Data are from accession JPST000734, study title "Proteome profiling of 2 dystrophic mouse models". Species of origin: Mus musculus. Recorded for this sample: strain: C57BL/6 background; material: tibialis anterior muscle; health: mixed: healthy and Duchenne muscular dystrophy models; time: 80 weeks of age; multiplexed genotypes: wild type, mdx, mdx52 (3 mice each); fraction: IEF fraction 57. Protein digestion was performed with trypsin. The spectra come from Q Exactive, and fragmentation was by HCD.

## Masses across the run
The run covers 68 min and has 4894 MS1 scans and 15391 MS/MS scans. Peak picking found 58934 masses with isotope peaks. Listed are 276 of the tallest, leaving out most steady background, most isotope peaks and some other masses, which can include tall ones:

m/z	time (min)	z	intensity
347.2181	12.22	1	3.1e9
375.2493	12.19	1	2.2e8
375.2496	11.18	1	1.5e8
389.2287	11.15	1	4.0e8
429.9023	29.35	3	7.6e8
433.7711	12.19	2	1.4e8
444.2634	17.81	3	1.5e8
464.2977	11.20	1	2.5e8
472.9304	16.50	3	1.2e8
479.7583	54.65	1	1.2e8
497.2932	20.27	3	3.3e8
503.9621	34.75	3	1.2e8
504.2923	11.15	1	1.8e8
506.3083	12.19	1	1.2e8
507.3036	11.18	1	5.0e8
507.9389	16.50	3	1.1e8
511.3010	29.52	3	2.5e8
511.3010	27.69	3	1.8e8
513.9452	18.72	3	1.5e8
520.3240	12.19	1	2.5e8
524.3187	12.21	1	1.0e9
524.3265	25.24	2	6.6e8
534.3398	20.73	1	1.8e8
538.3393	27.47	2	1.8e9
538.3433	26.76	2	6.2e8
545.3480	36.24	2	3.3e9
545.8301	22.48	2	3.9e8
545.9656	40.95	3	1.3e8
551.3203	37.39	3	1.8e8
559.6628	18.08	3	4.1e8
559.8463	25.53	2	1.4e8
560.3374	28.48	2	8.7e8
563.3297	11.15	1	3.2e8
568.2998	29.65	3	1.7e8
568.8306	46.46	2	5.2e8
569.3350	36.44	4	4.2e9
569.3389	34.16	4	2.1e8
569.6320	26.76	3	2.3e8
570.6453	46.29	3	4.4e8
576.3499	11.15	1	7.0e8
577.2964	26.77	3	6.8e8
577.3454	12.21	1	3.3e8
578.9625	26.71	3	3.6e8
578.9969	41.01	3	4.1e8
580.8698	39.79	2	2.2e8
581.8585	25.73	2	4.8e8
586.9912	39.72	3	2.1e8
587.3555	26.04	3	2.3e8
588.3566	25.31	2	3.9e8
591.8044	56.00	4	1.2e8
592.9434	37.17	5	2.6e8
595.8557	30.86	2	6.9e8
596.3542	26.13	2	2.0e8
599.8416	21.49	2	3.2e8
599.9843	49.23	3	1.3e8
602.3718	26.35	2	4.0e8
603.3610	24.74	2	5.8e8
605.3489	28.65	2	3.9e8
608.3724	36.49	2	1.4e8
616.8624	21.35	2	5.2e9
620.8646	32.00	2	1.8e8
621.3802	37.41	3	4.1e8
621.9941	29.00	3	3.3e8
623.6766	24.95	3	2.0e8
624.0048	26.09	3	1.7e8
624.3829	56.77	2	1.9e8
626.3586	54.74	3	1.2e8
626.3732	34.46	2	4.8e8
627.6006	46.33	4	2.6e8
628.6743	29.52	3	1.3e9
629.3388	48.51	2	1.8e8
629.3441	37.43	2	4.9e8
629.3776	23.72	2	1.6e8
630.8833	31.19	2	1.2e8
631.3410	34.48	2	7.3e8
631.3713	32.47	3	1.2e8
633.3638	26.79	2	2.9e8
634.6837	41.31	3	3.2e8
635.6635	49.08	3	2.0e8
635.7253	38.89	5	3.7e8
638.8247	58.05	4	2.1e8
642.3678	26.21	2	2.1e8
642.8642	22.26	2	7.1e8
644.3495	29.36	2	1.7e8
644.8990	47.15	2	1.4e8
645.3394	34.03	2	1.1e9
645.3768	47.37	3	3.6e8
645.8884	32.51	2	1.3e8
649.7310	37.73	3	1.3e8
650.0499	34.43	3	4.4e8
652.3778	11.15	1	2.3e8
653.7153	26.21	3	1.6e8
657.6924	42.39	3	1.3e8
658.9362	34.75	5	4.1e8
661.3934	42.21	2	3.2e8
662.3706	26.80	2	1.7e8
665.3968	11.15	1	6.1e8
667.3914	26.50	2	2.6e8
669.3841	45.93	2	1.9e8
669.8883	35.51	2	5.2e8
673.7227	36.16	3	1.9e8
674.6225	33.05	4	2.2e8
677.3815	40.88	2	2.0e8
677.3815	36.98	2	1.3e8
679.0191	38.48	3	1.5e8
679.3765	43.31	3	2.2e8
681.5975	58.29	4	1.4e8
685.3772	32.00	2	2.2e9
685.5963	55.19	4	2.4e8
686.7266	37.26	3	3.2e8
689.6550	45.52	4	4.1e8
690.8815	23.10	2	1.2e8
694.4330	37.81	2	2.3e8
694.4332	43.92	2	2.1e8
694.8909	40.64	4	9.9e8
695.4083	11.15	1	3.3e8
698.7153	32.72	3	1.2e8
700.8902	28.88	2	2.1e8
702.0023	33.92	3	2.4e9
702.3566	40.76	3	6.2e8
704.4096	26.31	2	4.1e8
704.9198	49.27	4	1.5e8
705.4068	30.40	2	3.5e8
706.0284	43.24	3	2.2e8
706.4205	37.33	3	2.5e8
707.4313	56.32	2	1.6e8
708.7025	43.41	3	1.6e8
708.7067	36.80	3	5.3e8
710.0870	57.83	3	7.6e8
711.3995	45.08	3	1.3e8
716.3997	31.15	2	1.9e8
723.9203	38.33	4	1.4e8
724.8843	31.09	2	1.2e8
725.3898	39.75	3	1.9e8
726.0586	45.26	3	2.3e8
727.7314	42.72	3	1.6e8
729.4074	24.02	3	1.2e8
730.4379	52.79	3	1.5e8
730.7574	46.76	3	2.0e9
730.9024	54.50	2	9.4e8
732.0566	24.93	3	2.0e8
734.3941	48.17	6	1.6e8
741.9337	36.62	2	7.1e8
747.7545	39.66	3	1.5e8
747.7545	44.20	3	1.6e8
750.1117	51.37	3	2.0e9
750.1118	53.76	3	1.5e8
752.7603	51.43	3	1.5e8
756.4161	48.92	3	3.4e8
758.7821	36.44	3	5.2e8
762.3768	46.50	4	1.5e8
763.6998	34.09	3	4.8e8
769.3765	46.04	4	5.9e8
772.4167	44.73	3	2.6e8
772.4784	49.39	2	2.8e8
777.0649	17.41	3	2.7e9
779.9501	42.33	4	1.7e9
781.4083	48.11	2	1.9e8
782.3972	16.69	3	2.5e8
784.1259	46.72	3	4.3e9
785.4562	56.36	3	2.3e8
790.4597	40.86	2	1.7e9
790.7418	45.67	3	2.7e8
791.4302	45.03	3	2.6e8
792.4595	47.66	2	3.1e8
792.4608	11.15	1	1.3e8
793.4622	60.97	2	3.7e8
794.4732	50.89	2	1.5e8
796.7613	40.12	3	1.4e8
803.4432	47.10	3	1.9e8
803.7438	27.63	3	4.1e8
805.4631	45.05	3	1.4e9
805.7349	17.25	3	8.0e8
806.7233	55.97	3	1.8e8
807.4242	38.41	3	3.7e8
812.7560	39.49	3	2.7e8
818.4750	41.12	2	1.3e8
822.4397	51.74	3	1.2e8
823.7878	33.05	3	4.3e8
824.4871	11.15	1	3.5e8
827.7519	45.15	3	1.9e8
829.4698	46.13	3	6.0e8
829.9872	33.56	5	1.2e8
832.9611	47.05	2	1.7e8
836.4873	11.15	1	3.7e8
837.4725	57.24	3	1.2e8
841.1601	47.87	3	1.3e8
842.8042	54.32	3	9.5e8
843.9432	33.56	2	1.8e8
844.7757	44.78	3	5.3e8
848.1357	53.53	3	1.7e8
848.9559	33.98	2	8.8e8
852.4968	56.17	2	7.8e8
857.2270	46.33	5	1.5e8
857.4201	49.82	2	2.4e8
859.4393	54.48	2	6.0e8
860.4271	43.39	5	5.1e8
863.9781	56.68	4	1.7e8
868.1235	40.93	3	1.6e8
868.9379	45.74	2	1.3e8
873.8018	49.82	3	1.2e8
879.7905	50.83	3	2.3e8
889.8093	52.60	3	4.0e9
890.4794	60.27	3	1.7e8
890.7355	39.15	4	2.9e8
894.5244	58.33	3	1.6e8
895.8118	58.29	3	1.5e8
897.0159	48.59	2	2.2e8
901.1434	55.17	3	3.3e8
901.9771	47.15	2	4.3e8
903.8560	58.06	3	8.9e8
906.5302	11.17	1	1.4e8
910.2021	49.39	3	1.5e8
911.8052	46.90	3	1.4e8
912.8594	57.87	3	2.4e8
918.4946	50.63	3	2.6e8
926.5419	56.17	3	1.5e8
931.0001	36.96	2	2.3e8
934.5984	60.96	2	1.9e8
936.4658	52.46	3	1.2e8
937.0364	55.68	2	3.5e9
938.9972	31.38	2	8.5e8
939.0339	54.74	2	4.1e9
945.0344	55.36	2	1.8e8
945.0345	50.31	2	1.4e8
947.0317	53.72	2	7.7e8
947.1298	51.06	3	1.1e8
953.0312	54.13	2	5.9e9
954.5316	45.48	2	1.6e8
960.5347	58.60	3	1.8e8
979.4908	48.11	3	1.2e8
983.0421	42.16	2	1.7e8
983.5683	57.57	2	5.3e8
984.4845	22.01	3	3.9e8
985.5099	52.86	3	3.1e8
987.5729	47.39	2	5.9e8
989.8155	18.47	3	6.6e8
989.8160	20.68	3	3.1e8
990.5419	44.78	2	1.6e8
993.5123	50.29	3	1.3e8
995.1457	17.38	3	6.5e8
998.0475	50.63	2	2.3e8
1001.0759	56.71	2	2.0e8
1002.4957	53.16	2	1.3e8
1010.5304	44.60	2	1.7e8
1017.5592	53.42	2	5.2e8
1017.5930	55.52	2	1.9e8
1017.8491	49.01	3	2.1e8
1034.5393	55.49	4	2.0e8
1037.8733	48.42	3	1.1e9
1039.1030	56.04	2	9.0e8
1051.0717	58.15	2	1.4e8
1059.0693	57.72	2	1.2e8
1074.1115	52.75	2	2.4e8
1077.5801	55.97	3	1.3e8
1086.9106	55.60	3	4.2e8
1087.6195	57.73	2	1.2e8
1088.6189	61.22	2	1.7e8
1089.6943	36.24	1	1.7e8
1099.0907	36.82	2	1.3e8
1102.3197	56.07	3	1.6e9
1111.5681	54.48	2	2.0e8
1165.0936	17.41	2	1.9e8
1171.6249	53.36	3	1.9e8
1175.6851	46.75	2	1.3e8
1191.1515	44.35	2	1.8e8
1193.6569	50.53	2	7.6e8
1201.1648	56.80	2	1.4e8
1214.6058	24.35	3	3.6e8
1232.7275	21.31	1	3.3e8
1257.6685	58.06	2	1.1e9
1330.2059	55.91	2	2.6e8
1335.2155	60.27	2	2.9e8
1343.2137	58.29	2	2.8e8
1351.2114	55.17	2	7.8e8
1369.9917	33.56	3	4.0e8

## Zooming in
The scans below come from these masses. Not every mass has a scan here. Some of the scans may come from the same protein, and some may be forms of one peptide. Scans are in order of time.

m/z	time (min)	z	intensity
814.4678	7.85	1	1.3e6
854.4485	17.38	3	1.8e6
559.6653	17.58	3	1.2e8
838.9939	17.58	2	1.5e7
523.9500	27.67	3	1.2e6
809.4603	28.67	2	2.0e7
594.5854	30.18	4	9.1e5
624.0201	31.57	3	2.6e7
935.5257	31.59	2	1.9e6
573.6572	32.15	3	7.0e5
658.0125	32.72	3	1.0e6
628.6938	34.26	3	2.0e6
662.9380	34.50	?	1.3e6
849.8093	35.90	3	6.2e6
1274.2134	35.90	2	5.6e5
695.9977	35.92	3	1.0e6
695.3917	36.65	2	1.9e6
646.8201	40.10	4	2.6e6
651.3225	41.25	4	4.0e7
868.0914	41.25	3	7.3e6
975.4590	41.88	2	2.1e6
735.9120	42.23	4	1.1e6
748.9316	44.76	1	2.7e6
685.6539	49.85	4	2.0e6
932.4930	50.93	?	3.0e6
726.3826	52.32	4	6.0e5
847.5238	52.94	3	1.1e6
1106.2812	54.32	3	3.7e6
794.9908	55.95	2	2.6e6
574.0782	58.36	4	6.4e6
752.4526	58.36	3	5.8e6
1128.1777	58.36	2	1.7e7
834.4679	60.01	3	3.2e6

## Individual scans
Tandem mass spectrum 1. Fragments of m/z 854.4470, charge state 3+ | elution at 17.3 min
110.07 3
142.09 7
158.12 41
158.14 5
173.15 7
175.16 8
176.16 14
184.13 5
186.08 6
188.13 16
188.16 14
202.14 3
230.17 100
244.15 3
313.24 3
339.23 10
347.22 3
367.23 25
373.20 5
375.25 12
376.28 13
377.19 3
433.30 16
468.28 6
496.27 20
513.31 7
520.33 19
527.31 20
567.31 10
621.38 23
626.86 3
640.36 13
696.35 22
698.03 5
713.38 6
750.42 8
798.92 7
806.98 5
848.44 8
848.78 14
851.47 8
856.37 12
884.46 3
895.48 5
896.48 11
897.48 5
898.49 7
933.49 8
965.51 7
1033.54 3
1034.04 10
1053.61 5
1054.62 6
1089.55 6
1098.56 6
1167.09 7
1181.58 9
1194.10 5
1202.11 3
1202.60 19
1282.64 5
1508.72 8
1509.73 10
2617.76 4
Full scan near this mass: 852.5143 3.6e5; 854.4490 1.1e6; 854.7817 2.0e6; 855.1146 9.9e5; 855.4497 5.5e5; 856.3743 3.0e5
Labelled peaks: {"H immonium": 110.07, "tag ion": 230.17, "a1": 339.23, "b1": 367.23, "y1": 376.28, "y2": 433.30, "a2": 468.28, "b2": 496.27, "y3": 520.33, "b5^2+": 527.31, "b3": 567.31, "y4": 621.38, "b7^2+": 640.36, "b4": 696.35, "y5": 750.42, "b10^2+": 798.92, "parent-H2O^3+": 848.44, "parent-NH3^3+": 848.78, "y6": 851.47, "y13^2+": 933.49, "y7": 965.51, "y15^2+": 1033.54, "b5": 1053.61, "b5 isotope": 1054.62, "y16-NH3^2+": 1089.55, "y9": 1181.58, "y10": 1282.64, "y12": 1508.72, "y12 isotope": 1509.73}
Best hit: [+229.1629]-HEAEK[+229.1629]PETSENTETSGK[+229.1629] 0.99

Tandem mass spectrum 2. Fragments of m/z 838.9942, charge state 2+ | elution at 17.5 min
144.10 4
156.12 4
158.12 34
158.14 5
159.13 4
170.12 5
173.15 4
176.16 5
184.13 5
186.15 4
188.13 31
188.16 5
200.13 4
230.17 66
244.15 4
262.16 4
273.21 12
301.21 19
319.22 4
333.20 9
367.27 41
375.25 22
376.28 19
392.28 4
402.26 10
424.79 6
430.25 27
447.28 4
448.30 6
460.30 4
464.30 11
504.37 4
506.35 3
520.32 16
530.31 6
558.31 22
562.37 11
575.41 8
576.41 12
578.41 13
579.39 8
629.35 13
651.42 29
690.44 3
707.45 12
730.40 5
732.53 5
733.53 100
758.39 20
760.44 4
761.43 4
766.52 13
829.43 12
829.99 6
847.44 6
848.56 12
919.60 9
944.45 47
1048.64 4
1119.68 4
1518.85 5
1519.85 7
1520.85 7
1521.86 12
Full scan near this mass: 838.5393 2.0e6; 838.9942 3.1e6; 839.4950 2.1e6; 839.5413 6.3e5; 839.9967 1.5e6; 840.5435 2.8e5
Labelled peaks: {"tag ion": 230.17, "a1": 273.21, "b1": 301.21, "y1": 376.28, "a2": 402.26, "b2": 430.25, "y4^2+": 460.30, "a3": 530.31, "b3": 558.31, "b4": 629.35, "a5": 730.40, "y2": 733.53, "b5": 758.39, "b6": 829.43, "parent-H2O^2+": 829.99, "y3": 848.56, "y4": 919.60, "b7": 944.45, "y5": 1048.64, "y6": 1119.68}
Best hit: [+229.1629]-AEQAEADK[+229.1629]K[+229.1629] 0.99

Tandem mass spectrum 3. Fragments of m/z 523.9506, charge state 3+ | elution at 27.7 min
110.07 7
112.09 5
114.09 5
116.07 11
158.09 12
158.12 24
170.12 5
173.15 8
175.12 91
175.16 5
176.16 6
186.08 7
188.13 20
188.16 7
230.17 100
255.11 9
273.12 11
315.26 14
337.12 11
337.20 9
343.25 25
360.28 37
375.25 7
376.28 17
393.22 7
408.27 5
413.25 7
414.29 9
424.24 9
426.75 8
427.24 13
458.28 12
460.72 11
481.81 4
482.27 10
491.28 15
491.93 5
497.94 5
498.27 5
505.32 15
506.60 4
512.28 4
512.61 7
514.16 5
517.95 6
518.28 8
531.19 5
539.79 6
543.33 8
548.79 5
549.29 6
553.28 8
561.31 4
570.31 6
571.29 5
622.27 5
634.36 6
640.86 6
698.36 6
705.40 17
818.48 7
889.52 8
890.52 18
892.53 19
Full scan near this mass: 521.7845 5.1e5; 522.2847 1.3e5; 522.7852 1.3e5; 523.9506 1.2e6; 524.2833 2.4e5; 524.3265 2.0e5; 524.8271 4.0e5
Labelled peaks: {"R-NH3 immonium": 112.09, "y1-NH3": 158.09, "y1": 175.12, "tag ion": 230.17, "y2-NH3": 273.12, "a1": 315.26, "b1": 343.25, "b3^2+": 408.27, "b2": 458.28, "parent-H2O^3+": 517.95, "parent-H2O^3+ isotope": 518.28, "b5-H2O^2+": 539.79, "b5^2+": 548.79, "b5^2+ isotope": 549.29, "y5-NH3": 571.29, "b7^2+": 640.86, "b8^2+": 698.36}
Best hit: [+229.1629]-LDK[+229.1629]ENAIDR with a calcium ion in place of two protons (+37.947 Da); the site is not settled 0.45 / [+229.1629]-LDK[+229.1629]ENALDR plus a calcium ion in place of two protons (+37.947 Da), site not determined 0.45

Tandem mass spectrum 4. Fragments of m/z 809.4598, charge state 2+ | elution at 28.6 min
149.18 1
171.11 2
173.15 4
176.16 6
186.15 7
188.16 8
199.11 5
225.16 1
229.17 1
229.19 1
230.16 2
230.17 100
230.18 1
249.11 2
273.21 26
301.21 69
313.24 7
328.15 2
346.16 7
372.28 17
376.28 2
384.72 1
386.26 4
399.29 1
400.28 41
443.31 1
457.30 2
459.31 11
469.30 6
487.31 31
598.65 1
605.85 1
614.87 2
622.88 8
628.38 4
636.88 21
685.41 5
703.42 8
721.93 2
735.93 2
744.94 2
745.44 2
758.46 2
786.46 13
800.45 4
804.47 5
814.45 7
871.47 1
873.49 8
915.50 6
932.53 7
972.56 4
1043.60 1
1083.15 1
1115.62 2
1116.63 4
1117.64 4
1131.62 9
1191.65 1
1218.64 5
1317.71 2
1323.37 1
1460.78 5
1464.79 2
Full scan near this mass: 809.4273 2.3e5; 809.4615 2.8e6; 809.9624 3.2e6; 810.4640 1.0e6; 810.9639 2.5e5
Labelled peaks: {"int(PT-CO)": 171.11, "int(PT)": 199.11, "tag ion": 230.17, "y2": 249.11, "a1": 273.21, "b1": 301.21, "y3-H2O": 328.15, "y3": 346.16, "a2": 372.28, "b2": 400.28, "a3": 459.31, "b3-H2O": 469.30, "b3": 487.31, "b8^2+": 636.88, "b5": 685.41, "y4": 703.42, "b10^2+": 735.93, "y5-H2O": 786.46, "parent-H2O^2+": 800.45, "y5": 804.47, "b6": 814.45, "b7": 915.50, "y8": 1131.62, "y9": 1218.64, "y10": 1317.71}
Best hit: [+229.1629]-AVSPTETK[+229.1629]PTE 0.99

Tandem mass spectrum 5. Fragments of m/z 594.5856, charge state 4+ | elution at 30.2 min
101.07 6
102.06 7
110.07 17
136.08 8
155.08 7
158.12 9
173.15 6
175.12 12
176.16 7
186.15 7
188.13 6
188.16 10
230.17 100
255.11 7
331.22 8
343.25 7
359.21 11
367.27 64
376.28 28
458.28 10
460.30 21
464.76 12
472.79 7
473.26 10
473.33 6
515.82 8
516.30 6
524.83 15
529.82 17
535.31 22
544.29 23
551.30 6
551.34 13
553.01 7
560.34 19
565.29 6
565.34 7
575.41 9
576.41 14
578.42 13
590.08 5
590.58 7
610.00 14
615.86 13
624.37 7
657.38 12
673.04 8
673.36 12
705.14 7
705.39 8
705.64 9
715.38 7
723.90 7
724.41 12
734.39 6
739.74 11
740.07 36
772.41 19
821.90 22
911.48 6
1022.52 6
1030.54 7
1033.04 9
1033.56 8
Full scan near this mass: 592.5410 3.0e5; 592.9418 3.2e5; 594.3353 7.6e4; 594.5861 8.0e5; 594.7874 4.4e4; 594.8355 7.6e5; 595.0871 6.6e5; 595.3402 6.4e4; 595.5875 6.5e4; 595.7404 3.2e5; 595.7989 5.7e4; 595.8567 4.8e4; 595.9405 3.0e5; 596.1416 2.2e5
Labelled peaks: {"Q immonium": 101.07, "E immonium": 102.06, "tag ion": 230.17, "a1": 331.22, "b1": 359.21, "y2^2+": 367.27, "y1": 376.28, "y4^2+": 460.30, "b6^2+": 464.76, "b2": 473.26, "y5-H2O^2+": 515.82, "a3": 516.30, "y5^2+": 524.83, "y10^3+": 535.31, "b3": 544.29, "y6-H2O^2+": 551.34, "y6^2+": 560.34, "parent-H2O^4+": 590.08, "y7-NH3^2+": 615.86, "y7^2+": 624.37, "b4": 657.38, "y14^3+": 673.04, "y9^2+": 724.41, "b5": 772.41, "b13^2+": 821.90, "b6-NH3": 911.48}
Best hit: [+229.1629]-ENAIDRAEQAEADK[+229.1629]K[+229.1629] 0.50 / [+229.1629]-ENALDRAEQAEADK[+229.1629]K[+229.1629] 0.50

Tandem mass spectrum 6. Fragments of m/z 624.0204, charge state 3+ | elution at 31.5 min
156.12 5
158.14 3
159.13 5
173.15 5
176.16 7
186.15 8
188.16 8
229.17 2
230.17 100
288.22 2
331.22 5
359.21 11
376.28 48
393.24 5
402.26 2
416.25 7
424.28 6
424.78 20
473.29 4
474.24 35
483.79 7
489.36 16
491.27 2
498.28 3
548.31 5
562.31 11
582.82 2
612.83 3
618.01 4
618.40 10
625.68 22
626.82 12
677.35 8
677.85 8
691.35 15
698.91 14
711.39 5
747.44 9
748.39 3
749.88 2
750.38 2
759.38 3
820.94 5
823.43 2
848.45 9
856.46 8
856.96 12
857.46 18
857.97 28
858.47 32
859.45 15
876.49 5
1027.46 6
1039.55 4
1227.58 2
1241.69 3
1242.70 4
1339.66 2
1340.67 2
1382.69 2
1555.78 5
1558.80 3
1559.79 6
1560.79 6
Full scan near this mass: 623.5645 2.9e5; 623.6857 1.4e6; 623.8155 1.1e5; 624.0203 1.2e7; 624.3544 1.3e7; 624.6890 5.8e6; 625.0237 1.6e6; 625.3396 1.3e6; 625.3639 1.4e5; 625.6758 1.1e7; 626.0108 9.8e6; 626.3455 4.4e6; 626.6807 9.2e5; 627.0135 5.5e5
Labelled peaks: {"tag ion": 230.17, "a1": 331.22, "b1": 359.21, "y1": 376.28, "b3^2+": 416.25, "b2": 474.24, "y2": 489.36, "b5^2+": 562.31, "parent-H2O^3+": 618.01, "y3": 618.40, "b6^2+": 626.82, "b7^2+": 691.35, "y7^2+": 698.91, "y4": 747.44, "y5-H2O": 858.47, "y5": 876.49, "y6": 1039.55}
Best hit: [+229.1629]-EDK[+229.1629]YEEEIK[+229.1629] 0.99

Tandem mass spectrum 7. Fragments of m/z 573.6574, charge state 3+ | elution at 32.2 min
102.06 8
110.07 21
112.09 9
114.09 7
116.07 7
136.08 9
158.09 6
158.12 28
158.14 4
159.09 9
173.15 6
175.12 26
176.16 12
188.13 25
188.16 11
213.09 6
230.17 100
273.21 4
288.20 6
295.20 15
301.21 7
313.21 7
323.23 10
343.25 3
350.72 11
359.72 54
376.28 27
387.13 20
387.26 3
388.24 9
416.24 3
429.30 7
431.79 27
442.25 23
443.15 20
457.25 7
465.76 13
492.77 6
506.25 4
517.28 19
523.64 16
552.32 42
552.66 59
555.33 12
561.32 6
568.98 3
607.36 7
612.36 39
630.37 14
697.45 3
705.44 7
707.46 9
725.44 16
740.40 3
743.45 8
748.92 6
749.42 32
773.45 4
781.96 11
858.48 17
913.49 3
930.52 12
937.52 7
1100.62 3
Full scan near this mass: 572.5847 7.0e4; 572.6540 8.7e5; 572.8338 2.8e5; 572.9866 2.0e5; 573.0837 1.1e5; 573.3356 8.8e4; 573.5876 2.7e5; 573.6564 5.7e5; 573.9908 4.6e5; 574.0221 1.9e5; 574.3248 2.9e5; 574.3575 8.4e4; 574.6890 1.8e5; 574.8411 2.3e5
Labelled peaks: {"E immonium": 102.06, "R-NH3 immonium": 112.09, "y1-NH3": 158.09, "y1": 175.12, "tag ion": 230.17, "y3^2+": 295.20, "y4-H2O^2+": 350.72, "y4^2+": 359.72, "b2-CH4SO": 442.25, "y6-NH3^2+": 457.25, "y6^2+": 465.76, "b2": 506.25, "parent-CH4SO^3+": 552.32, "parent-CH4SO^3+ isotope": 552.66, "b3-CH4SO": 555.33, "y9^2+": 607.36, "b4-CH4SO": 612.36, "b5-CH4SO": 725.44, "y6-NH3": 913.49, "y6": 930.52, "b7-CH4SO": 937.52, "y8": 1100.62}
Best hit: [+229.1629]-M[+15.9949]EIGLPDEK[+229.1629]GR 0.99

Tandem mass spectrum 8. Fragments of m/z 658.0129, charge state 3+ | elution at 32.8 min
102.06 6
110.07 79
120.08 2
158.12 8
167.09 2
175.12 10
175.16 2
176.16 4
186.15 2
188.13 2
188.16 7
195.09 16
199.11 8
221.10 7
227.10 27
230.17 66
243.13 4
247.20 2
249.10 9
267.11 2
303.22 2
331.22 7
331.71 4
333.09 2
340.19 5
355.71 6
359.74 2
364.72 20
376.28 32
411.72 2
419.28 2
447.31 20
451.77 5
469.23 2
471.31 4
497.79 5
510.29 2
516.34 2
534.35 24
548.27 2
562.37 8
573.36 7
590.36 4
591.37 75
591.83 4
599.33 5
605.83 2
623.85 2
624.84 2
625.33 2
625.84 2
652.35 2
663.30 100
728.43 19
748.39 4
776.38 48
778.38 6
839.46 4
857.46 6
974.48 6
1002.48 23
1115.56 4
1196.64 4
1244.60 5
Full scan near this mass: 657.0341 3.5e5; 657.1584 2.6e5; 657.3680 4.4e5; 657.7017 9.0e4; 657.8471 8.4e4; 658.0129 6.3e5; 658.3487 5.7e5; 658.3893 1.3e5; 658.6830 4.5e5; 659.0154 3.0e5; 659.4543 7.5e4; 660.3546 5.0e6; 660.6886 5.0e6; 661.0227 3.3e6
Labelled peaks: {"E immonium": 102.06, "H immonium": 110.07, "int(HG-CO)": 167.09, "int(HG)": 195.09, "int(PE-CO)": 199.11, "int(PE)": 227.10, "tag ion": 230.17, "int(EL)": 243.13, "int(EH-H2O)": 249.10, "int(EH)": 267.11, "a1": 303.22, "b1": 331.22, "int(C[+57.0215]GD)": 333.09, "int(IPE)": 340.19, "y5-H2O^2+": 355.71, "y5^2+": 364.72, "y1": 376.28, "y2": 447.31, "int(PELE)": 469.23, "y3-H2O": 516.34, "y3": 534.35, "b3": 548.27, "y4-H2O": 573.36, "y4": 591.37, "b4": 663.30, "y5": 728.43, "a5": 748.39, "b5": 776.38, "y6-H2O": 839.46, "y6": 857.46, "a7": 974.48, "b7": 1002.48, "b8": 1115.56, "y9": 1196.64, "b9": 1244.60}
Best hit: [+229.1629]-TC[+57.0215]GDIPELEHGSAK[+229.1629] 0.99

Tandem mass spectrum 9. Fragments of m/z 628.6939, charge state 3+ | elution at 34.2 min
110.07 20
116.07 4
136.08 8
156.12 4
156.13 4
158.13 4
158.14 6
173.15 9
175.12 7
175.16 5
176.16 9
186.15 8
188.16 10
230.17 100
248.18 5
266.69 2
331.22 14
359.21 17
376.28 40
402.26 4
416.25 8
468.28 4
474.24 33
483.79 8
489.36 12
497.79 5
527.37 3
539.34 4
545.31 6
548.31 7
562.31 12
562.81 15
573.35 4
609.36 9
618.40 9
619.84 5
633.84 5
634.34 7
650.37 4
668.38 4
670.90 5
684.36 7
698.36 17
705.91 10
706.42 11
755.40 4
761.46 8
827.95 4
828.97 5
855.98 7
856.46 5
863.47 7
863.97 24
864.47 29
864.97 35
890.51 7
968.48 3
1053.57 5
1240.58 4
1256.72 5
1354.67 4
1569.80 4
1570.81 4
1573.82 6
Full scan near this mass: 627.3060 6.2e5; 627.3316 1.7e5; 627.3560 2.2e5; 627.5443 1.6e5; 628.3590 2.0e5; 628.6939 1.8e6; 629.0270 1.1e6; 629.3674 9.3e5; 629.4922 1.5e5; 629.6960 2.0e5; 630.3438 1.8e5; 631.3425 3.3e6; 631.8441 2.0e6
Against scan 6, the neutral mass is about 14.02 Da heavier. Shared peaks include that scan's b1, b2, b3^2+, b5^2+, y1, y2 and y3. Moved by the same mass, divided by the ion's charge: that scan's b6^2+ to 633.84, b7^2+ to 698.36, y4 to 761.46, y5 to 890.51, y6 to 1053.57.
Labelled peaks: {"Y immonium": 136.08, "tag ion": 230.17, "a1": 331.22, "b1": 359.21, "y1": 376.28, "b3^2+": 416.25, "b2": 474.24, "y2": 489.36, "b4^2+": 497.79, "b5^2+": 562.31, "b5^2+ isotope": 562.81, "y3": 618.40, "b6^2+": 633.84, "b6^2+ isotope": 634.34, "int(K[+229.1629]YE)": 650.37, "b7^2+": 698.36, "y7^2+": 705.91, "y7^2+ isotope": 706.42, "y4": 761.46, "y5": 890.51, "y6": 1053.57}
Best hit: [+229.1629]-EDK[+229.1629]YEE[+14.0157]EIK[+229.1629] 0.90

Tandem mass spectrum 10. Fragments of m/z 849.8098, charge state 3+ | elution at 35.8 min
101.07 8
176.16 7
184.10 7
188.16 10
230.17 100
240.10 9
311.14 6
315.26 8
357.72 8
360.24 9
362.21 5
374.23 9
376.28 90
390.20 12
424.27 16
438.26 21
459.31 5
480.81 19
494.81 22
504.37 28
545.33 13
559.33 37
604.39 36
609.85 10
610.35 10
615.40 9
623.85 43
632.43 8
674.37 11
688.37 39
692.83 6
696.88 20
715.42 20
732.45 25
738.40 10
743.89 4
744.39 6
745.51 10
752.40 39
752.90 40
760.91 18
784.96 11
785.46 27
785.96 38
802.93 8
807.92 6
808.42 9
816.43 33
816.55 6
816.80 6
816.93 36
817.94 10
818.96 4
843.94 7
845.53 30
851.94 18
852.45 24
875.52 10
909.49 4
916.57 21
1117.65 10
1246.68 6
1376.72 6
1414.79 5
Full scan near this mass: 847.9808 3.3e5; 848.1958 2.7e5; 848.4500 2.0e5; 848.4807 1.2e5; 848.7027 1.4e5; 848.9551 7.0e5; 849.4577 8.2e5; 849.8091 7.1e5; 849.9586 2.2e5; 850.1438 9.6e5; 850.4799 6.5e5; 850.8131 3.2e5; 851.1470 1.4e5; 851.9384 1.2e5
Labelled peaks: {"Q immonium": 101.07, "tag ion": 230.17, "a1": 362.21, "b2^2+": 374.23, "y1": 376.28, "b1": 390.20, "b3^2+": 438.26, "b4^2+": 494.81, "b5^2+": 559.33, "y2": 604.39, "b6^2+": 623.85, "b7^2+": 688.37, "y3-NH3": 715.42, "y3": 732.45, "b8-NH3^2+": 743.89, "b8-NH3^2+ isotope": 744.39, "b8^2+": 752.40, "b8^2+ isotope": 752.90, "b9-NH3^2+": 807.92, "b9-NH3^2+ isotope": 808.42, "b9^2+": 816.43, "b9^2+ isotope": 816.93, "y4": 845.53, "b10^2+": 851.94, "b10^2+ isotope": 852.45, "b3": 875.52, "y5": 916.57, "b5": 1117.65, "b6": 1246.68}
Best hit: [+229.1629]-C[+57.0215]K[+229.1629]QLEEEQQALQK[+100.0160]K[+229.1629] 0.90

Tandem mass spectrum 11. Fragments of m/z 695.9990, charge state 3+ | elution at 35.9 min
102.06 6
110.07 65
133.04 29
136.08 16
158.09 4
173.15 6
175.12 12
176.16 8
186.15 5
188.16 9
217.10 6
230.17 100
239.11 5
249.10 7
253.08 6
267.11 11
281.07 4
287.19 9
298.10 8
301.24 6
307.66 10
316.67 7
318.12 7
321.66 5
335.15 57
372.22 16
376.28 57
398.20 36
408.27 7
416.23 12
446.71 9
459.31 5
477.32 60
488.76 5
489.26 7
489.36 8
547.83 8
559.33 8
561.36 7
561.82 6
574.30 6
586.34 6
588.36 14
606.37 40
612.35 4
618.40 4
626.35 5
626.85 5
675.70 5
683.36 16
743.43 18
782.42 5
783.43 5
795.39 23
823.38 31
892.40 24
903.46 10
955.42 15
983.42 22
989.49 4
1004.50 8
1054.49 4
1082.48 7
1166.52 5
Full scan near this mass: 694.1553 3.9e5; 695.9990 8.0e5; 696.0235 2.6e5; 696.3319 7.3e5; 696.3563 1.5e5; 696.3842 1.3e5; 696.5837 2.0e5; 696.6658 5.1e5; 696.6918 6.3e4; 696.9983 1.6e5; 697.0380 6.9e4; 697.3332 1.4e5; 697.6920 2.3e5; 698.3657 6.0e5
Labelled peaks: {"E immonium": 102.06, "H immonium": 110.07, "C(cam) immonium": 133.04, "Y immonium": 136.08, "tag ion": 230.17, "int(HE-CO)": 239.11, "int(HE-H2O)": 249.10, "int(HE)": 267.11, "b1": 287.19, "int(C[+57.0215]H)": 298.10, "y4^2+": 372.22, "y1": 376.28, "b2": 416.23, "y2-H2O": 459.31, "y2": 477.32, "y3-H2O": 588.36, "y3": 606.37, "y4": 743.43, "a5": 795.39, "b5": 823.38, "y5": 903.46, "a6": 955.42, "b6": 983.42, "y6": 1004.50, "a7": 1054.49, "b7": 1082.48}
Best hit: [+229.1629]-GED[-18.0106]FYC[+57.0215]VTC[+57.0215]HETK[+229.1629] 0.85

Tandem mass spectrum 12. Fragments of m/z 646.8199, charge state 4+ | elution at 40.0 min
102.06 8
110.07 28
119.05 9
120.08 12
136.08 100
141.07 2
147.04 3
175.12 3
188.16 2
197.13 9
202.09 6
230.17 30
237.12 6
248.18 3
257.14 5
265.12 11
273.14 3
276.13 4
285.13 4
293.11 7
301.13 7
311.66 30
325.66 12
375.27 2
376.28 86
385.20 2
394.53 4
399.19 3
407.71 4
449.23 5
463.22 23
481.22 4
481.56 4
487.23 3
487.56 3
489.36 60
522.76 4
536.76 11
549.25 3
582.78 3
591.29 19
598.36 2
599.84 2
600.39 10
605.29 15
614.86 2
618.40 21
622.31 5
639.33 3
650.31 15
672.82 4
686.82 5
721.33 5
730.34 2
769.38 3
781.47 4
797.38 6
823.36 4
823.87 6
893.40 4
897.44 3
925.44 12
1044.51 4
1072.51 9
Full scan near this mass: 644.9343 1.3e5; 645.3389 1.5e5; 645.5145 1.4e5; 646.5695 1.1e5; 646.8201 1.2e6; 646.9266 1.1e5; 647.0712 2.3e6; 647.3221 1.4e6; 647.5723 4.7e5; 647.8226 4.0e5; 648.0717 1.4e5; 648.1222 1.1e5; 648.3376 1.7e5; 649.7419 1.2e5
Labelled peaks: {"E immonium": 102.06, "H immonium": 110.07, "F immonium": 120.08, "Y immonium": 136.08, "tag ion": 230.17, "int(TY-CO)": 237.12, "int(HF-CO)": 257.14, "int(TY)": 265.12, "int(HY-CO)": 273.14, "int(FQ)": 276.13, "int(HF)": 285.13, "int(YE)": 293.11, "int(HY)": 301.13, "b4^2+": 325.66, "y1": 376.28, "b5^2+": 399.19, "b6^2+": 463.22, "b10^3+": 487.23, "b10^3+ isotope": 487.56, "y2": 489.36, "b7^2+": 536.76, "b12^3+": 549.25, "y3-H2O": 600.39, "b8^2+": 605.29, "y3": 618.40, "a4": 622.31, "b4": 650.31, "b9^2+": 686.82, "b10-H2O^2+": 721.33, "b10^2+": 730.34, "a5": 769.38, "y4": 781.47, "b5": 797.38, "b12^2+": 823.36, "b12^2+ isotope": 823.87, "b14-H2O^2+": 893.40, "a6": 897.44, "b6": 925.44, "a7": 1044.51, "b7": 1072.51}
Best hit: [+229.1629]-EN[-17.0265]GHFQFHYSADGTYELK[+229.1629] 0.70

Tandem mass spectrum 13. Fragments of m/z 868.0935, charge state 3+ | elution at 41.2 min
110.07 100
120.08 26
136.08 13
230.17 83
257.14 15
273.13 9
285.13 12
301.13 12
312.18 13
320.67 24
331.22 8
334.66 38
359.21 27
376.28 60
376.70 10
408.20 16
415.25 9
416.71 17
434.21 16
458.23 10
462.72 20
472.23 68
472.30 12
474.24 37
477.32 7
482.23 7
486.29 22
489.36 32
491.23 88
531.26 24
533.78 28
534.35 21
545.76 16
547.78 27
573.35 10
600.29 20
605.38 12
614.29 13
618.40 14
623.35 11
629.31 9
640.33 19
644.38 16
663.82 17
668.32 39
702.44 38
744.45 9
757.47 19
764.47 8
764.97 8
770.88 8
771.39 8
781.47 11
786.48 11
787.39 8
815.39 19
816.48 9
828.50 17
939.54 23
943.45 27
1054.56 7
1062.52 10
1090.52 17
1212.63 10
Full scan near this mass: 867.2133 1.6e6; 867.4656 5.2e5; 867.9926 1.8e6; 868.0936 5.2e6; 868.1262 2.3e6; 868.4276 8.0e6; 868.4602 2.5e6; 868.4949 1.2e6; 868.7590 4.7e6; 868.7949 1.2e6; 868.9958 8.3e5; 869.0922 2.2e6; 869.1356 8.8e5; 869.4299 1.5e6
Labelled peaks: {"H immonium": 110.07, "F immonium": 120.08, "Y immonium": 136.08, "tag ion": 230.17, "int(HF-CO)": 257.14, "int(HY-CO)": 273.13, "int(HF)": 285.13, "int(HY)": 301.13, "a1": 331.22, "b4^2+": 334.66, "b1": 359.21, "y1": 376.28, "b5^2+": 408.20, "b6^2+": 472.23, "b2": 474.24, "y2": 489.36, "b3": 531.26, "b7^2+": 545.76, "b8^2+": 614.29, "y3": 618.40, "a4": 640.33, "b4": 668.32, "y4": 781.47, "a5": 787.39, "b5": 815.39, "y6": 939.54, "b6": 943.45, "y7": 1054.56, "a7": 1062.52, "b7": 1090.52, "y9": 1212.63}
Best hit: [+229.1629]-EN[+0.9840]GHFQFHYSADGTYELK[+229.1629] 0.99

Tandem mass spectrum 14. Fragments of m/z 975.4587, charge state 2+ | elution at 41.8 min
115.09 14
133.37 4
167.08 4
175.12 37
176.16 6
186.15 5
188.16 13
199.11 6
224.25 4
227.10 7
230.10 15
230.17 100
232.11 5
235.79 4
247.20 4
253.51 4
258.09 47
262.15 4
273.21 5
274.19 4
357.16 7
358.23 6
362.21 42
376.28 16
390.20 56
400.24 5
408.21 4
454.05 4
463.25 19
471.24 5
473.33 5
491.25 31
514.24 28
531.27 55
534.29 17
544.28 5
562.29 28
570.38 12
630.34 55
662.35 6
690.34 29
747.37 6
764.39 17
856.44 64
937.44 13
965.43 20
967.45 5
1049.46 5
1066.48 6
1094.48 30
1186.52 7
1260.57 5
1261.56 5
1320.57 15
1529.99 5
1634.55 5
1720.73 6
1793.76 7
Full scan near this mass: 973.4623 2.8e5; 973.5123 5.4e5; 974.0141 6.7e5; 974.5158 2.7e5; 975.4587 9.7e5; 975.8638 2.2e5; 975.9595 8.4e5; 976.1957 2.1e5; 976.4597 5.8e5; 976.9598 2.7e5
Labelled peaks: {"y1": 175.12, "int(EP-CO)": 199.11, "int(EP)": 227.10, "int(PC[+57.0215]-CO)": 230.10, "tag ion": 230.17, "int(PC[+57.0215])": 258.09, "y2": 274.19, "int(VPC[+57.0215])": 357.16, "a1": 362.21, "b1": 390.20, "a2": 463.25, "b2": 491.25, "y4-NH3": 514.24, "y4": 531.27, "a3": 534.29, "b3-H2O": 544.28, "b3": 562.29, "y5": 630.34, "a4": 662.35, "b4": 690.34, "b5": 747.37, "y7": 856.44, "a6": 937.44, "b6": 965.43, "a7": 1066.48, "b7": 1094.48, "y9-NH3": 1186.52, "y10": 1260.57, "y10 isotope": 1261.56, "b9": 1320.57}
Best hit: [+229.1629]-C[+57.0215]TAQGW[+31.9898]EPEVPC[+57.0215]VR 0.90

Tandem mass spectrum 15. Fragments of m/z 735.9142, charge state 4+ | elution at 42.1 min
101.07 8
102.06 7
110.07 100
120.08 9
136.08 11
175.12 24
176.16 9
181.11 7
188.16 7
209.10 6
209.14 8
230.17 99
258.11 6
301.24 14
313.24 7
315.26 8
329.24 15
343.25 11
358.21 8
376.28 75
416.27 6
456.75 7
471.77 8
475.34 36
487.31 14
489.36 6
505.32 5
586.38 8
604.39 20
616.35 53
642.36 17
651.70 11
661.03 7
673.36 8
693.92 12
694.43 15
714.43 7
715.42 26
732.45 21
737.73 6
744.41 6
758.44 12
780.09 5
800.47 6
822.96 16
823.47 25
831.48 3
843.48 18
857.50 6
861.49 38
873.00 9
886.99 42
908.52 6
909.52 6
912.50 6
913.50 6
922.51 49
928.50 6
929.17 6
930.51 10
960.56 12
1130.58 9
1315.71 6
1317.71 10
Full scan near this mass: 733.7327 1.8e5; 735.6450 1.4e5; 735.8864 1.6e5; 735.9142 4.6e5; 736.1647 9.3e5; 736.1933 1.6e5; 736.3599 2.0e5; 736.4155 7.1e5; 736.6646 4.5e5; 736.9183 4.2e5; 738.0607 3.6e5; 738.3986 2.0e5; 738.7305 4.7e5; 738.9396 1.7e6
Labelled peaks: {"Q immonium": 101.07, "E immonium": 102.06, "H immonium": 110.07, "int(AH-CO)": 181.11, "int(AH)": 209.10, "tag ion": 230.17, "int(EQ)": 258.11, "a1": 301.24, "b1": 329.24, "y4-NH3^2+": 358.21, "y1": 376.28, "b2": 416.27, "y2": 475.34, "b3": 487.31, "y3-H2O": 586.38, "y3": 604.39, "b4": 616.35, "b14^3+": 661.03, "b9^2+": 693.92, "b9^2+ isotope": 694.43, "y4-H2O": 714.43, "b5": 715.42, "y4": 732.45, "int(K[+229.1629]EEQ)": 744.41, "b10^2+": 758.44, "b11^2+": 822.96, "b11^2+ isotope": 823.47, "b6": 843.48, "y5": 861.49, "b12^2+": 886.99, "b7-H2O": 912.50, "b13-H2O^2+": 913.50, "b13^2+": 922.51, "b7": 930.51, "y6": 960.56}
Best hit: [+229.1629]-VSAEVQSVK[+229.1629]EEQAHVEQEVK[+229.1629] 0.99

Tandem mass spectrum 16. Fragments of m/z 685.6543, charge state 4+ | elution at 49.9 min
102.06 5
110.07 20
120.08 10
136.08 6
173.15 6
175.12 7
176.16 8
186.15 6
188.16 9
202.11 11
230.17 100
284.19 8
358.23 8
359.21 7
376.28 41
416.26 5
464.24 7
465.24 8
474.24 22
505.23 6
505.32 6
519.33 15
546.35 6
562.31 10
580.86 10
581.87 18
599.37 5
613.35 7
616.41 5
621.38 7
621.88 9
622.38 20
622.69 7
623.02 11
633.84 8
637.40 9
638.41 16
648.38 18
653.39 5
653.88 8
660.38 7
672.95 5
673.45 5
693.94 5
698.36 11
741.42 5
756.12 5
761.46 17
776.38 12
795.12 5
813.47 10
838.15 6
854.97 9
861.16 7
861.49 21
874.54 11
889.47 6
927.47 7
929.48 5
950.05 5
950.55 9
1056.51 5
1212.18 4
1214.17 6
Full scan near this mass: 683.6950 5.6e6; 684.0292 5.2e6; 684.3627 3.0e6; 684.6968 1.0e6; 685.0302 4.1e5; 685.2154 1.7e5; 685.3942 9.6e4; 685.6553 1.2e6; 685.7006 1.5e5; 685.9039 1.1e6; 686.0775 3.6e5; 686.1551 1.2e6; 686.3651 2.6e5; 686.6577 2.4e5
Relative to scan 9, this peptide measures about 855.53 Da heavier. Recurring here: scan 9's b1, b2, b3^2+, b5^2+, b6^2+, b7^2+ and y1.
Labelled peaks: {"E immonium": 102.06, "Y immonium": 136.08, "tag ion": 230.17, "b1": 359.21, "y1": 376.28, "b3^2+": 416.26, "b2": 474.24, "y2": 519.33, "b5^2+": 562.31, "y6^2+": 616.41, "b9^3+": 622.69, "b9^3+ isotope": 623.02, "b6^2+": 633.84, "y3": 648.38, "b10^3+": 660.38, "y7^2+": 672.95, "y7^2+ isotope": 673.45, "b7^2+": 698.36, "y12^3+": 756.12, "y4": 761.46, "y5": 874.54}
Best hit: [+229.1629]-EDK[+229.1629]YEE[+14.0157]EIK[+229.1629]LLEE[+14.0157]K[+229.1629] 0.60 / [+229.1629]-EDK[+229.1629]YEE[+14.0157]EIK[+229.1629]LLE[+14.0157]EK[+229.1629] 0.10 / [+229.1629]-EDK[+229.1629]YE[+14.0157]EEIK[+229.1629]LLEE[+14.0157]K[+229.1629] 0.10 / [+229.1629]-EDK[+229.1629]YEEE[+14.0157]IK[+229.1629]LLEE[+14.0157]K[+229.1629] 0.05

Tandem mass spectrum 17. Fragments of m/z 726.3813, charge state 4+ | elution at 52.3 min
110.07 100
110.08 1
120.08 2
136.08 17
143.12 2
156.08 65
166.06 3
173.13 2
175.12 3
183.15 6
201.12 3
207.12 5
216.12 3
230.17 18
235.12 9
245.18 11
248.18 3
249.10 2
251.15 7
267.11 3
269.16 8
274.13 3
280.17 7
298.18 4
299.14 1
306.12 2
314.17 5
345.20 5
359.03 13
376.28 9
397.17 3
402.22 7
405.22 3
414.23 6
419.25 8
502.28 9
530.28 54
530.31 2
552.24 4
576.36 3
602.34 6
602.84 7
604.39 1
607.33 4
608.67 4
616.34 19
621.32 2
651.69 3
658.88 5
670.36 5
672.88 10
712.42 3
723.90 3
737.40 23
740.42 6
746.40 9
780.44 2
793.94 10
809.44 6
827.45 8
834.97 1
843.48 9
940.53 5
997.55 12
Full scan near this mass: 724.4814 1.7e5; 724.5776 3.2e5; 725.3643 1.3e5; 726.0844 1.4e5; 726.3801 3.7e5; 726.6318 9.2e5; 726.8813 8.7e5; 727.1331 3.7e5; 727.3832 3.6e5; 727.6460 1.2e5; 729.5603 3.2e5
Labelled peaks: {"H immonium": 110.07, "Y immonium": 136.08, "y1": 156.08, "int(LS-CO)": 173.13, "int(LS)": 201.12, "int(PH-CO)": 207.12, "tag ion": 230.17, "int(PH)": 235.12, "int(HE-H2O)": 249.10, "y2-H2O": 251.15, "int(HE)": 267.11, "y2": 269.16, "int(PLS-H2O)": 280.17, "int(PLS)": 298.18, "b1": 345.20, "b2": 402.22, "int(LGPH)": 405.22, "a3": 502.28, "b3": 530.28, "b10-H2O^2+": 607.33, "b10^2+": 616.34, "b17^3+": 670.36, "b11^2+": 672.88, "a5": 712.42, "b12^2+": 737.40, "b5": 740.42, "b19^3+": 746.40, "b13^2+": 793.94, "b6-H2O": 809.44, "b6": 827.45, "b14-NH3^2+": 834.97, "b14^2+": 843.48, "b7": 940.53, "b8": 997.55}
Best hit: [+229.1629]-DGQPLSLGPHIEIVHEGLDYYALH 0.99

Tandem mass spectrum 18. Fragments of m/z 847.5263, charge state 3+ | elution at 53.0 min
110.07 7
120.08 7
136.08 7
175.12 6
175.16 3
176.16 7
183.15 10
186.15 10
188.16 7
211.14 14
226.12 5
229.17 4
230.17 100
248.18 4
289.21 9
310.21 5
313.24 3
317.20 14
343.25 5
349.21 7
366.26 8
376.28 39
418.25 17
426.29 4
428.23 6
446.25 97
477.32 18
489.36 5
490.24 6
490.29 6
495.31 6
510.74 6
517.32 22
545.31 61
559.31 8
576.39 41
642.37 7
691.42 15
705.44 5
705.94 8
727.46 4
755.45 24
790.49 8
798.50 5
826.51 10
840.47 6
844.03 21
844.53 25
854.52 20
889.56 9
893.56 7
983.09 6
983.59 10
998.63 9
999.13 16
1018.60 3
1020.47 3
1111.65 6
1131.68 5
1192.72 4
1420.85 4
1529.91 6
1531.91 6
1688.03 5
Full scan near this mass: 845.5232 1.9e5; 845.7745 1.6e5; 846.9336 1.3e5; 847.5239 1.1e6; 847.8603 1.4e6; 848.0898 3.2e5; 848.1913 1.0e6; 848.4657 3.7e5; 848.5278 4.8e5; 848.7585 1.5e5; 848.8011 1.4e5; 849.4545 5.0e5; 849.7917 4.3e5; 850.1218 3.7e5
Labelled peaks: {"int(PL-CO)": 183.15, "int(PL)": 211.14, "tag ion": 230.17, "a1": 289.21, "int(VPL)": 310.21, "b1": 317.20, "y1": 376.28, "a2": 418.25, "b2-H2O": 428.23, "b2": 446.25, "y2": 477.32, "a3": 517.32, "b3": 545.31, "y3": 576.39, "b4": 642.37, "y4": 691.42, "b9^2+": 705.44, "b9^2+ isotope": 705.94, "a5": 727.46, "b5": 755.45, "y5": 790.49, "int(PTK[+229.1629]LE)": 798.50, "b11^2+": 826.51, "y11^2+": 844.03, "y11^2+ isotope": 844.53, "b6": 854.52, "y6": 889.56, "y12^2+": 893.56, "b14^2+": 983.09, "b14^2+ isotope": 983.59, "y14^2+": 998.63, "y14^2+ isotope": 999.13, "y7": 1018.60, "y8": 1131.68}
Best hit: [+229.1629]-SEVPLVPTK[+229.1629]LEVVDVTK[+229.1629] 0.99

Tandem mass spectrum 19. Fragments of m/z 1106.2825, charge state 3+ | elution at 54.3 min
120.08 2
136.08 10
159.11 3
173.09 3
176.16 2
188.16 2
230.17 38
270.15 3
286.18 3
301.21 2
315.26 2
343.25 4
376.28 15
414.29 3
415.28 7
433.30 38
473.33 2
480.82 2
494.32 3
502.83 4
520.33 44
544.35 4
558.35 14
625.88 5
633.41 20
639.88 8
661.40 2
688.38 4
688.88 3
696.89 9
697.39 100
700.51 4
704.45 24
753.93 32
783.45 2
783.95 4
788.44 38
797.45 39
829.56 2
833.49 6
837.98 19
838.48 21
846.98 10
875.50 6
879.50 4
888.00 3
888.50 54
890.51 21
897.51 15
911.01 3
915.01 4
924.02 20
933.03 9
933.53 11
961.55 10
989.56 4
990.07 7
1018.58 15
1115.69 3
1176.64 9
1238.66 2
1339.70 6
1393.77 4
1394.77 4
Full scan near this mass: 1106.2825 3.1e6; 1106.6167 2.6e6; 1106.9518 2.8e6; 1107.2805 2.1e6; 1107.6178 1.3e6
Labelled peaks: {"Y immonium": 136.08, "int(TA)": 173.09, "tag ion": 230.17, "int(TAL)": 286.18, "a1": 315.26, "b1": 343.25, "y1": 376.28, "b3^2+": 415.28, "y2": 433.30, "b5^2+": 494.32, "y3": 520.33, "b6^2+": 558.35, "y4": 633.41, "b7^2+": 639.88, "b8-H2O^2+": 688.38, "b8-NH3^2+": 688.88, "b8^2+": 697.39, "b2": 700.51, "y5": 704.45, "b9^2+": 753.93, "b10-H2O^2+": 788.44, "b10^2+": 797.45, "b3": 829.56, "y6": 833.49, "b11-H2O^2+": 837.98, "b11-H2O^2+ isotope": 838.48, "b11^2+": 846.98, "b12-H2O^2+": 888.50, "y7": 890.51, "b12^2+": 897.51, "b13-H2O^2+": 924.02, "b13^2+": 933.03, "b13^2+ isotope": 933.53, "y8": 961.55, "b14^2+": 989.56, "b14^2+ isotope": 990.07, "y9": 1018.58, "b6": 1115.69, "y11": 1176.64, "y12": 1339.70, "b8": 1393.77, "b8 isotope": 1394.77}
Best hit: [+229.1629]-LK[+229.1629]EGTQYDLSVTALYASGAGEALSGK[+229.1629] 0.99

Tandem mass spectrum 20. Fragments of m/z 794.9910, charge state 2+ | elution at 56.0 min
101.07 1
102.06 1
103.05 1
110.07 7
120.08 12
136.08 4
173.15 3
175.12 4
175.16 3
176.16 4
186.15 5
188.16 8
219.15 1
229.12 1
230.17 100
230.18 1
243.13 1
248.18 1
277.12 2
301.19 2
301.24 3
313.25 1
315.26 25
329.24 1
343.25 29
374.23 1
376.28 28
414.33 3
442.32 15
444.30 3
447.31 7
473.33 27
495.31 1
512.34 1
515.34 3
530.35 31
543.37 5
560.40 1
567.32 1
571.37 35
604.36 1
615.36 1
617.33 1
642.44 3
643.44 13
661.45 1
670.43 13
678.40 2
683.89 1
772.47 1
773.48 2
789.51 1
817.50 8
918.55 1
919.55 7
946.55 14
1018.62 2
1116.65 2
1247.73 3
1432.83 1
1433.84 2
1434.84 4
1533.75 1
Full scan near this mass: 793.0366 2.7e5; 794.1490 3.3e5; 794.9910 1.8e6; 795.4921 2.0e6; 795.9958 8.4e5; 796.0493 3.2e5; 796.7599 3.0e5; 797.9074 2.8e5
Labelled peaks: {"E immonium": 102.06, "F immonium": 120.08, "int(VE)": 229.12, "tag ion": 230.17, "int(EI)": 243.13, "int(FE)": 277.12, "a1": 315.26, "b1": 343.25, "y1": 376.28, "a2": 414.33, "b2": 442.32, "y2": 473.33, "y3-H2O": 512.34, "y3": 530.35, "a3": 543.37, "b3": 571.37, "a4": 642.44, "y4": 643.44, "b4": 670.43, "y5": 772.47, "a5": 789.51, "b5": 817.50, "a6": 918.55, "y6": 919.55, "b6": 946.55, "y7": 1018.62, "b8": 1116.65}
Best hit: [+229.1629]-IVEVFEIGPK[+229.1629] 0.99

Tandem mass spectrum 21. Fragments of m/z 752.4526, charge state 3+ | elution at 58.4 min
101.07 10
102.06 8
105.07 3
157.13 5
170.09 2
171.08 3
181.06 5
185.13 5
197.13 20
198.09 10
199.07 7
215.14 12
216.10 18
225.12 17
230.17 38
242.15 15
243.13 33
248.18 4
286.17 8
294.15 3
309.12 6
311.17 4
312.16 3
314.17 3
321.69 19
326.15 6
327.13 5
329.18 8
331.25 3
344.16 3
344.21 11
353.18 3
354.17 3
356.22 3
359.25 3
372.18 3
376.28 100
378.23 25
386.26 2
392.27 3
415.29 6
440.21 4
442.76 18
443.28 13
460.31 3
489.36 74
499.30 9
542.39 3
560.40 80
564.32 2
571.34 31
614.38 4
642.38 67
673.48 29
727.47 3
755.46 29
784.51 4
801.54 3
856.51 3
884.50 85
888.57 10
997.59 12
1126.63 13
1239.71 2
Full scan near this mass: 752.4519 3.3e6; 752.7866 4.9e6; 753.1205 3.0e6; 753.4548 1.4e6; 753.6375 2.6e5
Labelled peaks: {"Q immonium": 101.07, "E immonium": 102.06, "int(AL-CO)": 157.13, "int(AL)": 185.13, "int(QS-H2O)": 198.09, "int(LE-CO)": 215.14, "int(QS)": 216.10, "int(LE-H2O)": 225.12, "tag ion": 230.17, "int(LQ)": 242.15, "int(LE)": 243.13, "int(LQS-H2O)": 311.17, "int(ALE)": 314.17, "int(QSQ-H2O)": 326.15, "int(LQS)": 329.18, "int(QSQ)": 344.16, "b1": 344.21, "int(EIE-H2O)": 354.17, "int(LEI)": 356.22, "y1-NH3": 359.25, "int(EIE)": 372.18, "y1": 376.28, "a2": 415.29, "b2": 443.28, "y2": 489.36, "y3-H2O": 542.39, "y3": 560.40, "b3": 571.34, "a4": 614.38, "b4": 642.38, "y4": 673.48, "a5": 727.47, "b5": 755.46, "y5-NH3": 784.51, "y5": 801.54, "a6": 856.51, "b6": 884.50, "y6": 888.57, "b7": 997.59, "b8": 1126.63, "b9": 1239.71}
Best hit: [+229.1629]-NVQALEIELQSQLALK[+229.1629] 0.99

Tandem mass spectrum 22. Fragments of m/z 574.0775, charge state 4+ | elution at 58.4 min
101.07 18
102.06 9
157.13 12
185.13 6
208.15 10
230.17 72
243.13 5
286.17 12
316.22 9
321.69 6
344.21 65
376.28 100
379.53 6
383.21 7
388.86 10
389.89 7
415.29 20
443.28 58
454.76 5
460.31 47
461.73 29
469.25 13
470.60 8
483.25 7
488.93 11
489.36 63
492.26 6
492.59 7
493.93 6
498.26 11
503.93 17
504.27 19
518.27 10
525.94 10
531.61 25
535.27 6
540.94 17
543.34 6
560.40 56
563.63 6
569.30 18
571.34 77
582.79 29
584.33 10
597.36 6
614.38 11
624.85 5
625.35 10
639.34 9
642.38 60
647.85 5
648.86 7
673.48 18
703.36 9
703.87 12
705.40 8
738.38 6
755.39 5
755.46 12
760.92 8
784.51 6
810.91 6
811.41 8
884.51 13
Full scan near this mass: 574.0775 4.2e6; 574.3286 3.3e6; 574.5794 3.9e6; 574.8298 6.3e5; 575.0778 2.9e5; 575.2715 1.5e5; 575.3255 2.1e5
Against scan 21, this peptide measures about 37.94 Da heavier. Shared peaks include that scan's b3, b4, b5, b6, y1, y2, y3 and y4.
Labelled peaks: {"Q immonium": 101.07, "E immonium": 102.06, "int(AL-CO)": 157.13, "int(AL)": 185.13, "tag ion": 230.17, "int(LE)": 243.13, "a1": 316.22, "b1": 344.21, "y1": 376.28, "a2": 415.29, "b2": 443.28, "y2": 489.36, "a3": 543.34, "y3": 560.40, "b3": 571.34, "a4": 614.38, "b4-NH3": 625.35, "b4": 642.38, "y9^2+": 648.86, "y4": 673.48, "y10^2+": 705.40, "b5": 755.46, "y11-H2O^2+": 760.92, "y5-NH3": 784.51, "b6": 884.51}
Best hit: [+229.1629]-NVQALEIELQSQLALK[+229.1629] + a calcium ion in place of two protons (+37.947 Da) (site open) 0.90

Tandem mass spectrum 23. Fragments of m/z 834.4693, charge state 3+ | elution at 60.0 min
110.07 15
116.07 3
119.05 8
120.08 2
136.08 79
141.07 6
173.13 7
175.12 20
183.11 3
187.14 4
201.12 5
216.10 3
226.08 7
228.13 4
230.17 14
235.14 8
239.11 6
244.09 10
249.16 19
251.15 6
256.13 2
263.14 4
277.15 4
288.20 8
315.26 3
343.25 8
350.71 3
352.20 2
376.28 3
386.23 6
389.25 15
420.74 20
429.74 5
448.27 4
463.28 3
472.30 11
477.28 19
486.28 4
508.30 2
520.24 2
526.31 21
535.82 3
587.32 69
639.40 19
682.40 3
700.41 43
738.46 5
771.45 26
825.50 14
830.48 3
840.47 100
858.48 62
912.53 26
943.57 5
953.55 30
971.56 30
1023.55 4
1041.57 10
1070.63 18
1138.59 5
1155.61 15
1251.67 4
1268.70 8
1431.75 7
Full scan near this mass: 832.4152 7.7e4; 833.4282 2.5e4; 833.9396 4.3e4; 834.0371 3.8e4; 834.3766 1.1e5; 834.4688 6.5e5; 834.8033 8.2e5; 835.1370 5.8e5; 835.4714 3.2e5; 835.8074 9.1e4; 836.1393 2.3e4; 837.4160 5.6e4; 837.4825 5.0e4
Labelled peaks: {"H immonium": 110.07, "Y immonium": 136.08, "int(SL-CO)": 173.13, "y1": 175.12, "int(SL-H2O)": 183.11, "int(SL)": 201.12, "int(NE-CO)": 216.10, "int(NE-H2O)": 226.08, "int(LN)": 228.13, "tag ion": 230.17, "int(VY-CO)": 235.14, "int(HT)": 239.11, "int(NE)": 244.09, "int(YL-CO)": 249.16, "int(LH)": 251.15, "int(VY)": 263.14, "int(YL)": 277.15, "y2": 288.20, "a1": 315.26, "b1": 343.25, "int(LHT)": 352.20, "y3": 389.25, "b2": 472.30, "y4-H2O": 508.30, "int(YLNE)": 520.24, "y4": 526.31, "b3": 587.32, "y5": 639.40, "b4-H2O": 682.40, "b4": 700.41, "y6": 738.46, "b5": 771.45, "y7": 825.50, "a6": 830.48, "b6-H2O": 840.47, "b6": 858.48, "y8": 912.53, "a7": 943.57, "b7-H2O": 953.55, "b7": 971.56, "y9-H2O": 1023.55, "y9": 1041.57, "b8": 1070.63, "y10-NH3": 1138.59, "y10": 1155.61, "y11-NH3": 1251.67, "y11": 1268.70, "y12": 1431.75}
Best hit: [+229.1629]-LEDLASLVYLNESSVLHTLR 0.99

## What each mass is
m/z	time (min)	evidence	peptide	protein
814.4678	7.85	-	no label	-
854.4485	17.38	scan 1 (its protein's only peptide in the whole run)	[+229.1629]-HEAEK[+229.1629]PETSENTETSGK[+229.1629]	Lima1 (rests on one peptide)
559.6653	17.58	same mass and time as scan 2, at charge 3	[+229.1629]-AEQAEADK[+229.1629]K[+229.1629]	Tpm2 (or a close relative)
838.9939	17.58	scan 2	[+229.1629]-AEQAEADK[+229.1629]K[+229.1629]	Tpm2 (or a close relative)
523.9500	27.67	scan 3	[+229.1629]-LDK[+229.1629]ENAIDR with a calcium ion in place of two protons (+37.947 Da); the site is not settled (I or L uncertain)	Tpm2 (or a close relative)
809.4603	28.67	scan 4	[+229.1629]-AVSPTETK[+229.1629]PTE	Ttn
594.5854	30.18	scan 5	[+229.1629]-ENAIDRAEQAEADK[+229.1629]K[+229.1629] (I or L uncertain)	Tpm2 (or a close relative)
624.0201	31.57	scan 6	[+229.1629]-EDK[+229.1629]YEEEIK[+229.1629]	Tpm2 (or a close relative)
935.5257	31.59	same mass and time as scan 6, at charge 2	[+229.1629]-EDK[+229.1629]YEEEIK[+229.1629]	Tpm2 (or a close relative)
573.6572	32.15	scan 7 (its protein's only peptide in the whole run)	[+229.1629]-M[+15.9949]EIGLPDEK[+229.1629]GR	Nsf (rests on one peptide)
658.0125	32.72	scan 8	[+229.1629]-TC[+57.0215]GDIPELEHGSAK[+229.1629]	Cfh
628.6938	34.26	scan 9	[+229.1629]-EDK[+229.1629]YEE[+14.0157]EIK[+229.1629]	Tpm2 (or a close relative)
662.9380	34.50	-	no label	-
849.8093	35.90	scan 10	[+229.1629]-C[+57.0215]K[+229.1629]QLEEEQQALQK[+100.0160]K[+229.1629]	Tpm2
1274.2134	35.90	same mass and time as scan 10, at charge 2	[+229.1629]-C[+57.0215]K[+229.1629]QLEEEQQALQK[+100.0160]K[+229.1629]	Tpm2
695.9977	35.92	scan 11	[+229.1629]-GED[-18.0106]FYC[+57.0215]VTC[+57.0215]HETK[+229.1629]	Fhl1
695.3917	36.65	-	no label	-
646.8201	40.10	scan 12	[+229.1629]-EN[-17.0265]GHFQFHYSADGTYELK[+229.1629] (uncertain)	Ttn, if the peptide is right
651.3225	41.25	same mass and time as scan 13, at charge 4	[+229.1629]-EN[+0.9840]GHFQFHYSADGTYELK[+229.1629]	Ttn
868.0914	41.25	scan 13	[+229.1629]-EN[+0.9840]GHFQFHYSADGTYELK[+229.1629]	Ttn
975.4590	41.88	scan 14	[+229.1629]-C[+57.0215]TAQGW[+31.9898]EPEVPC[+57.0215]VR	Cfh
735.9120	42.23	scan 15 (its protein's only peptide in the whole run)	[+229.1629]-VSAEVQSVK[+229.1629]EEQAHVEQEVK[+229.1629]	Msr1 (rests on one peptide)
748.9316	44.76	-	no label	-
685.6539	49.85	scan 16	[+229.1629]-EDK[+229.1629]YEE[+14.0157]EIK[+229.1629]LLEE[+14.0157]K[+229.1629] (site uncertain)	Tpm2
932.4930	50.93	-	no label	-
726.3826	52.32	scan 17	[+229.1629]-DGQPLSLGPHIEIVHEGLDYYALH	Ttn
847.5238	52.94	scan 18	[+229.1629]-SEVPLVPTK[+229.1629]LEVVDVTK[+229.1629]	Ttn
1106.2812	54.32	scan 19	[+229.1629]-LK[+229.1629]EGTQYDLSVTALYASGAGEALSGK[+229.1629]	Col12a1
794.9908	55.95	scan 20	[+229.1629]-IVEVFEIGPK[+229.1629]	Col12a1
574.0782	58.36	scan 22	[+229.1629]-NVQALEIELQSQLALK[+229.1629] with a calcium ion in place of two protons (+37.947 Da) (unlocalised)	KRT10 of Homo sapiens (or a close relative), a contaminant
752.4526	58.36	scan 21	[+229.1629]-NVQALEIELQSQLALK[+229.1629]	KRT10 of Homo sapiens (or a close relative), a contaminant
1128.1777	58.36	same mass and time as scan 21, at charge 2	[+229.1629]-NVQALEIELQSQLALK[+229.1629]	KRT10 of Homo sapiens (or a close relative), a contaminant
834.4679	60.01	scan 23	[+229.1629]-LEDLASLVYLNESSVLHTLR	Myo18a

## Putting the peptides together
- Scans 2, 3, 5, 6, 9, 10 and 16: 6 peptides of Tropomyosin beta chain (Tpm2, P58774). These scans cover residues 13-30, 36-49 and 218-231 of its 284 residues. 4 of the peptides could also come from a close relative.
- Scans 4, 13, 17 and 18: 4 peptides of Titin (Ttn, A2ASS6). These scans cover residues 31421-31437, 33619-33642, 34486-34496 and 34549-34566 of its 35213 residues. Scan 12 may belong here too.
- Scans 8 and 14: 2 peptides of Complement factor H (Cfh, P06909). These scans cover residues 374-387 and 689-702 of its 1234 residues.
- Scans 19 and 20: 2 peptides of Collagen alpha-1(XII) chain (Col12a1, Q60847). These scans cover residues 873-898 and 1225-1234 of its 3120 residues.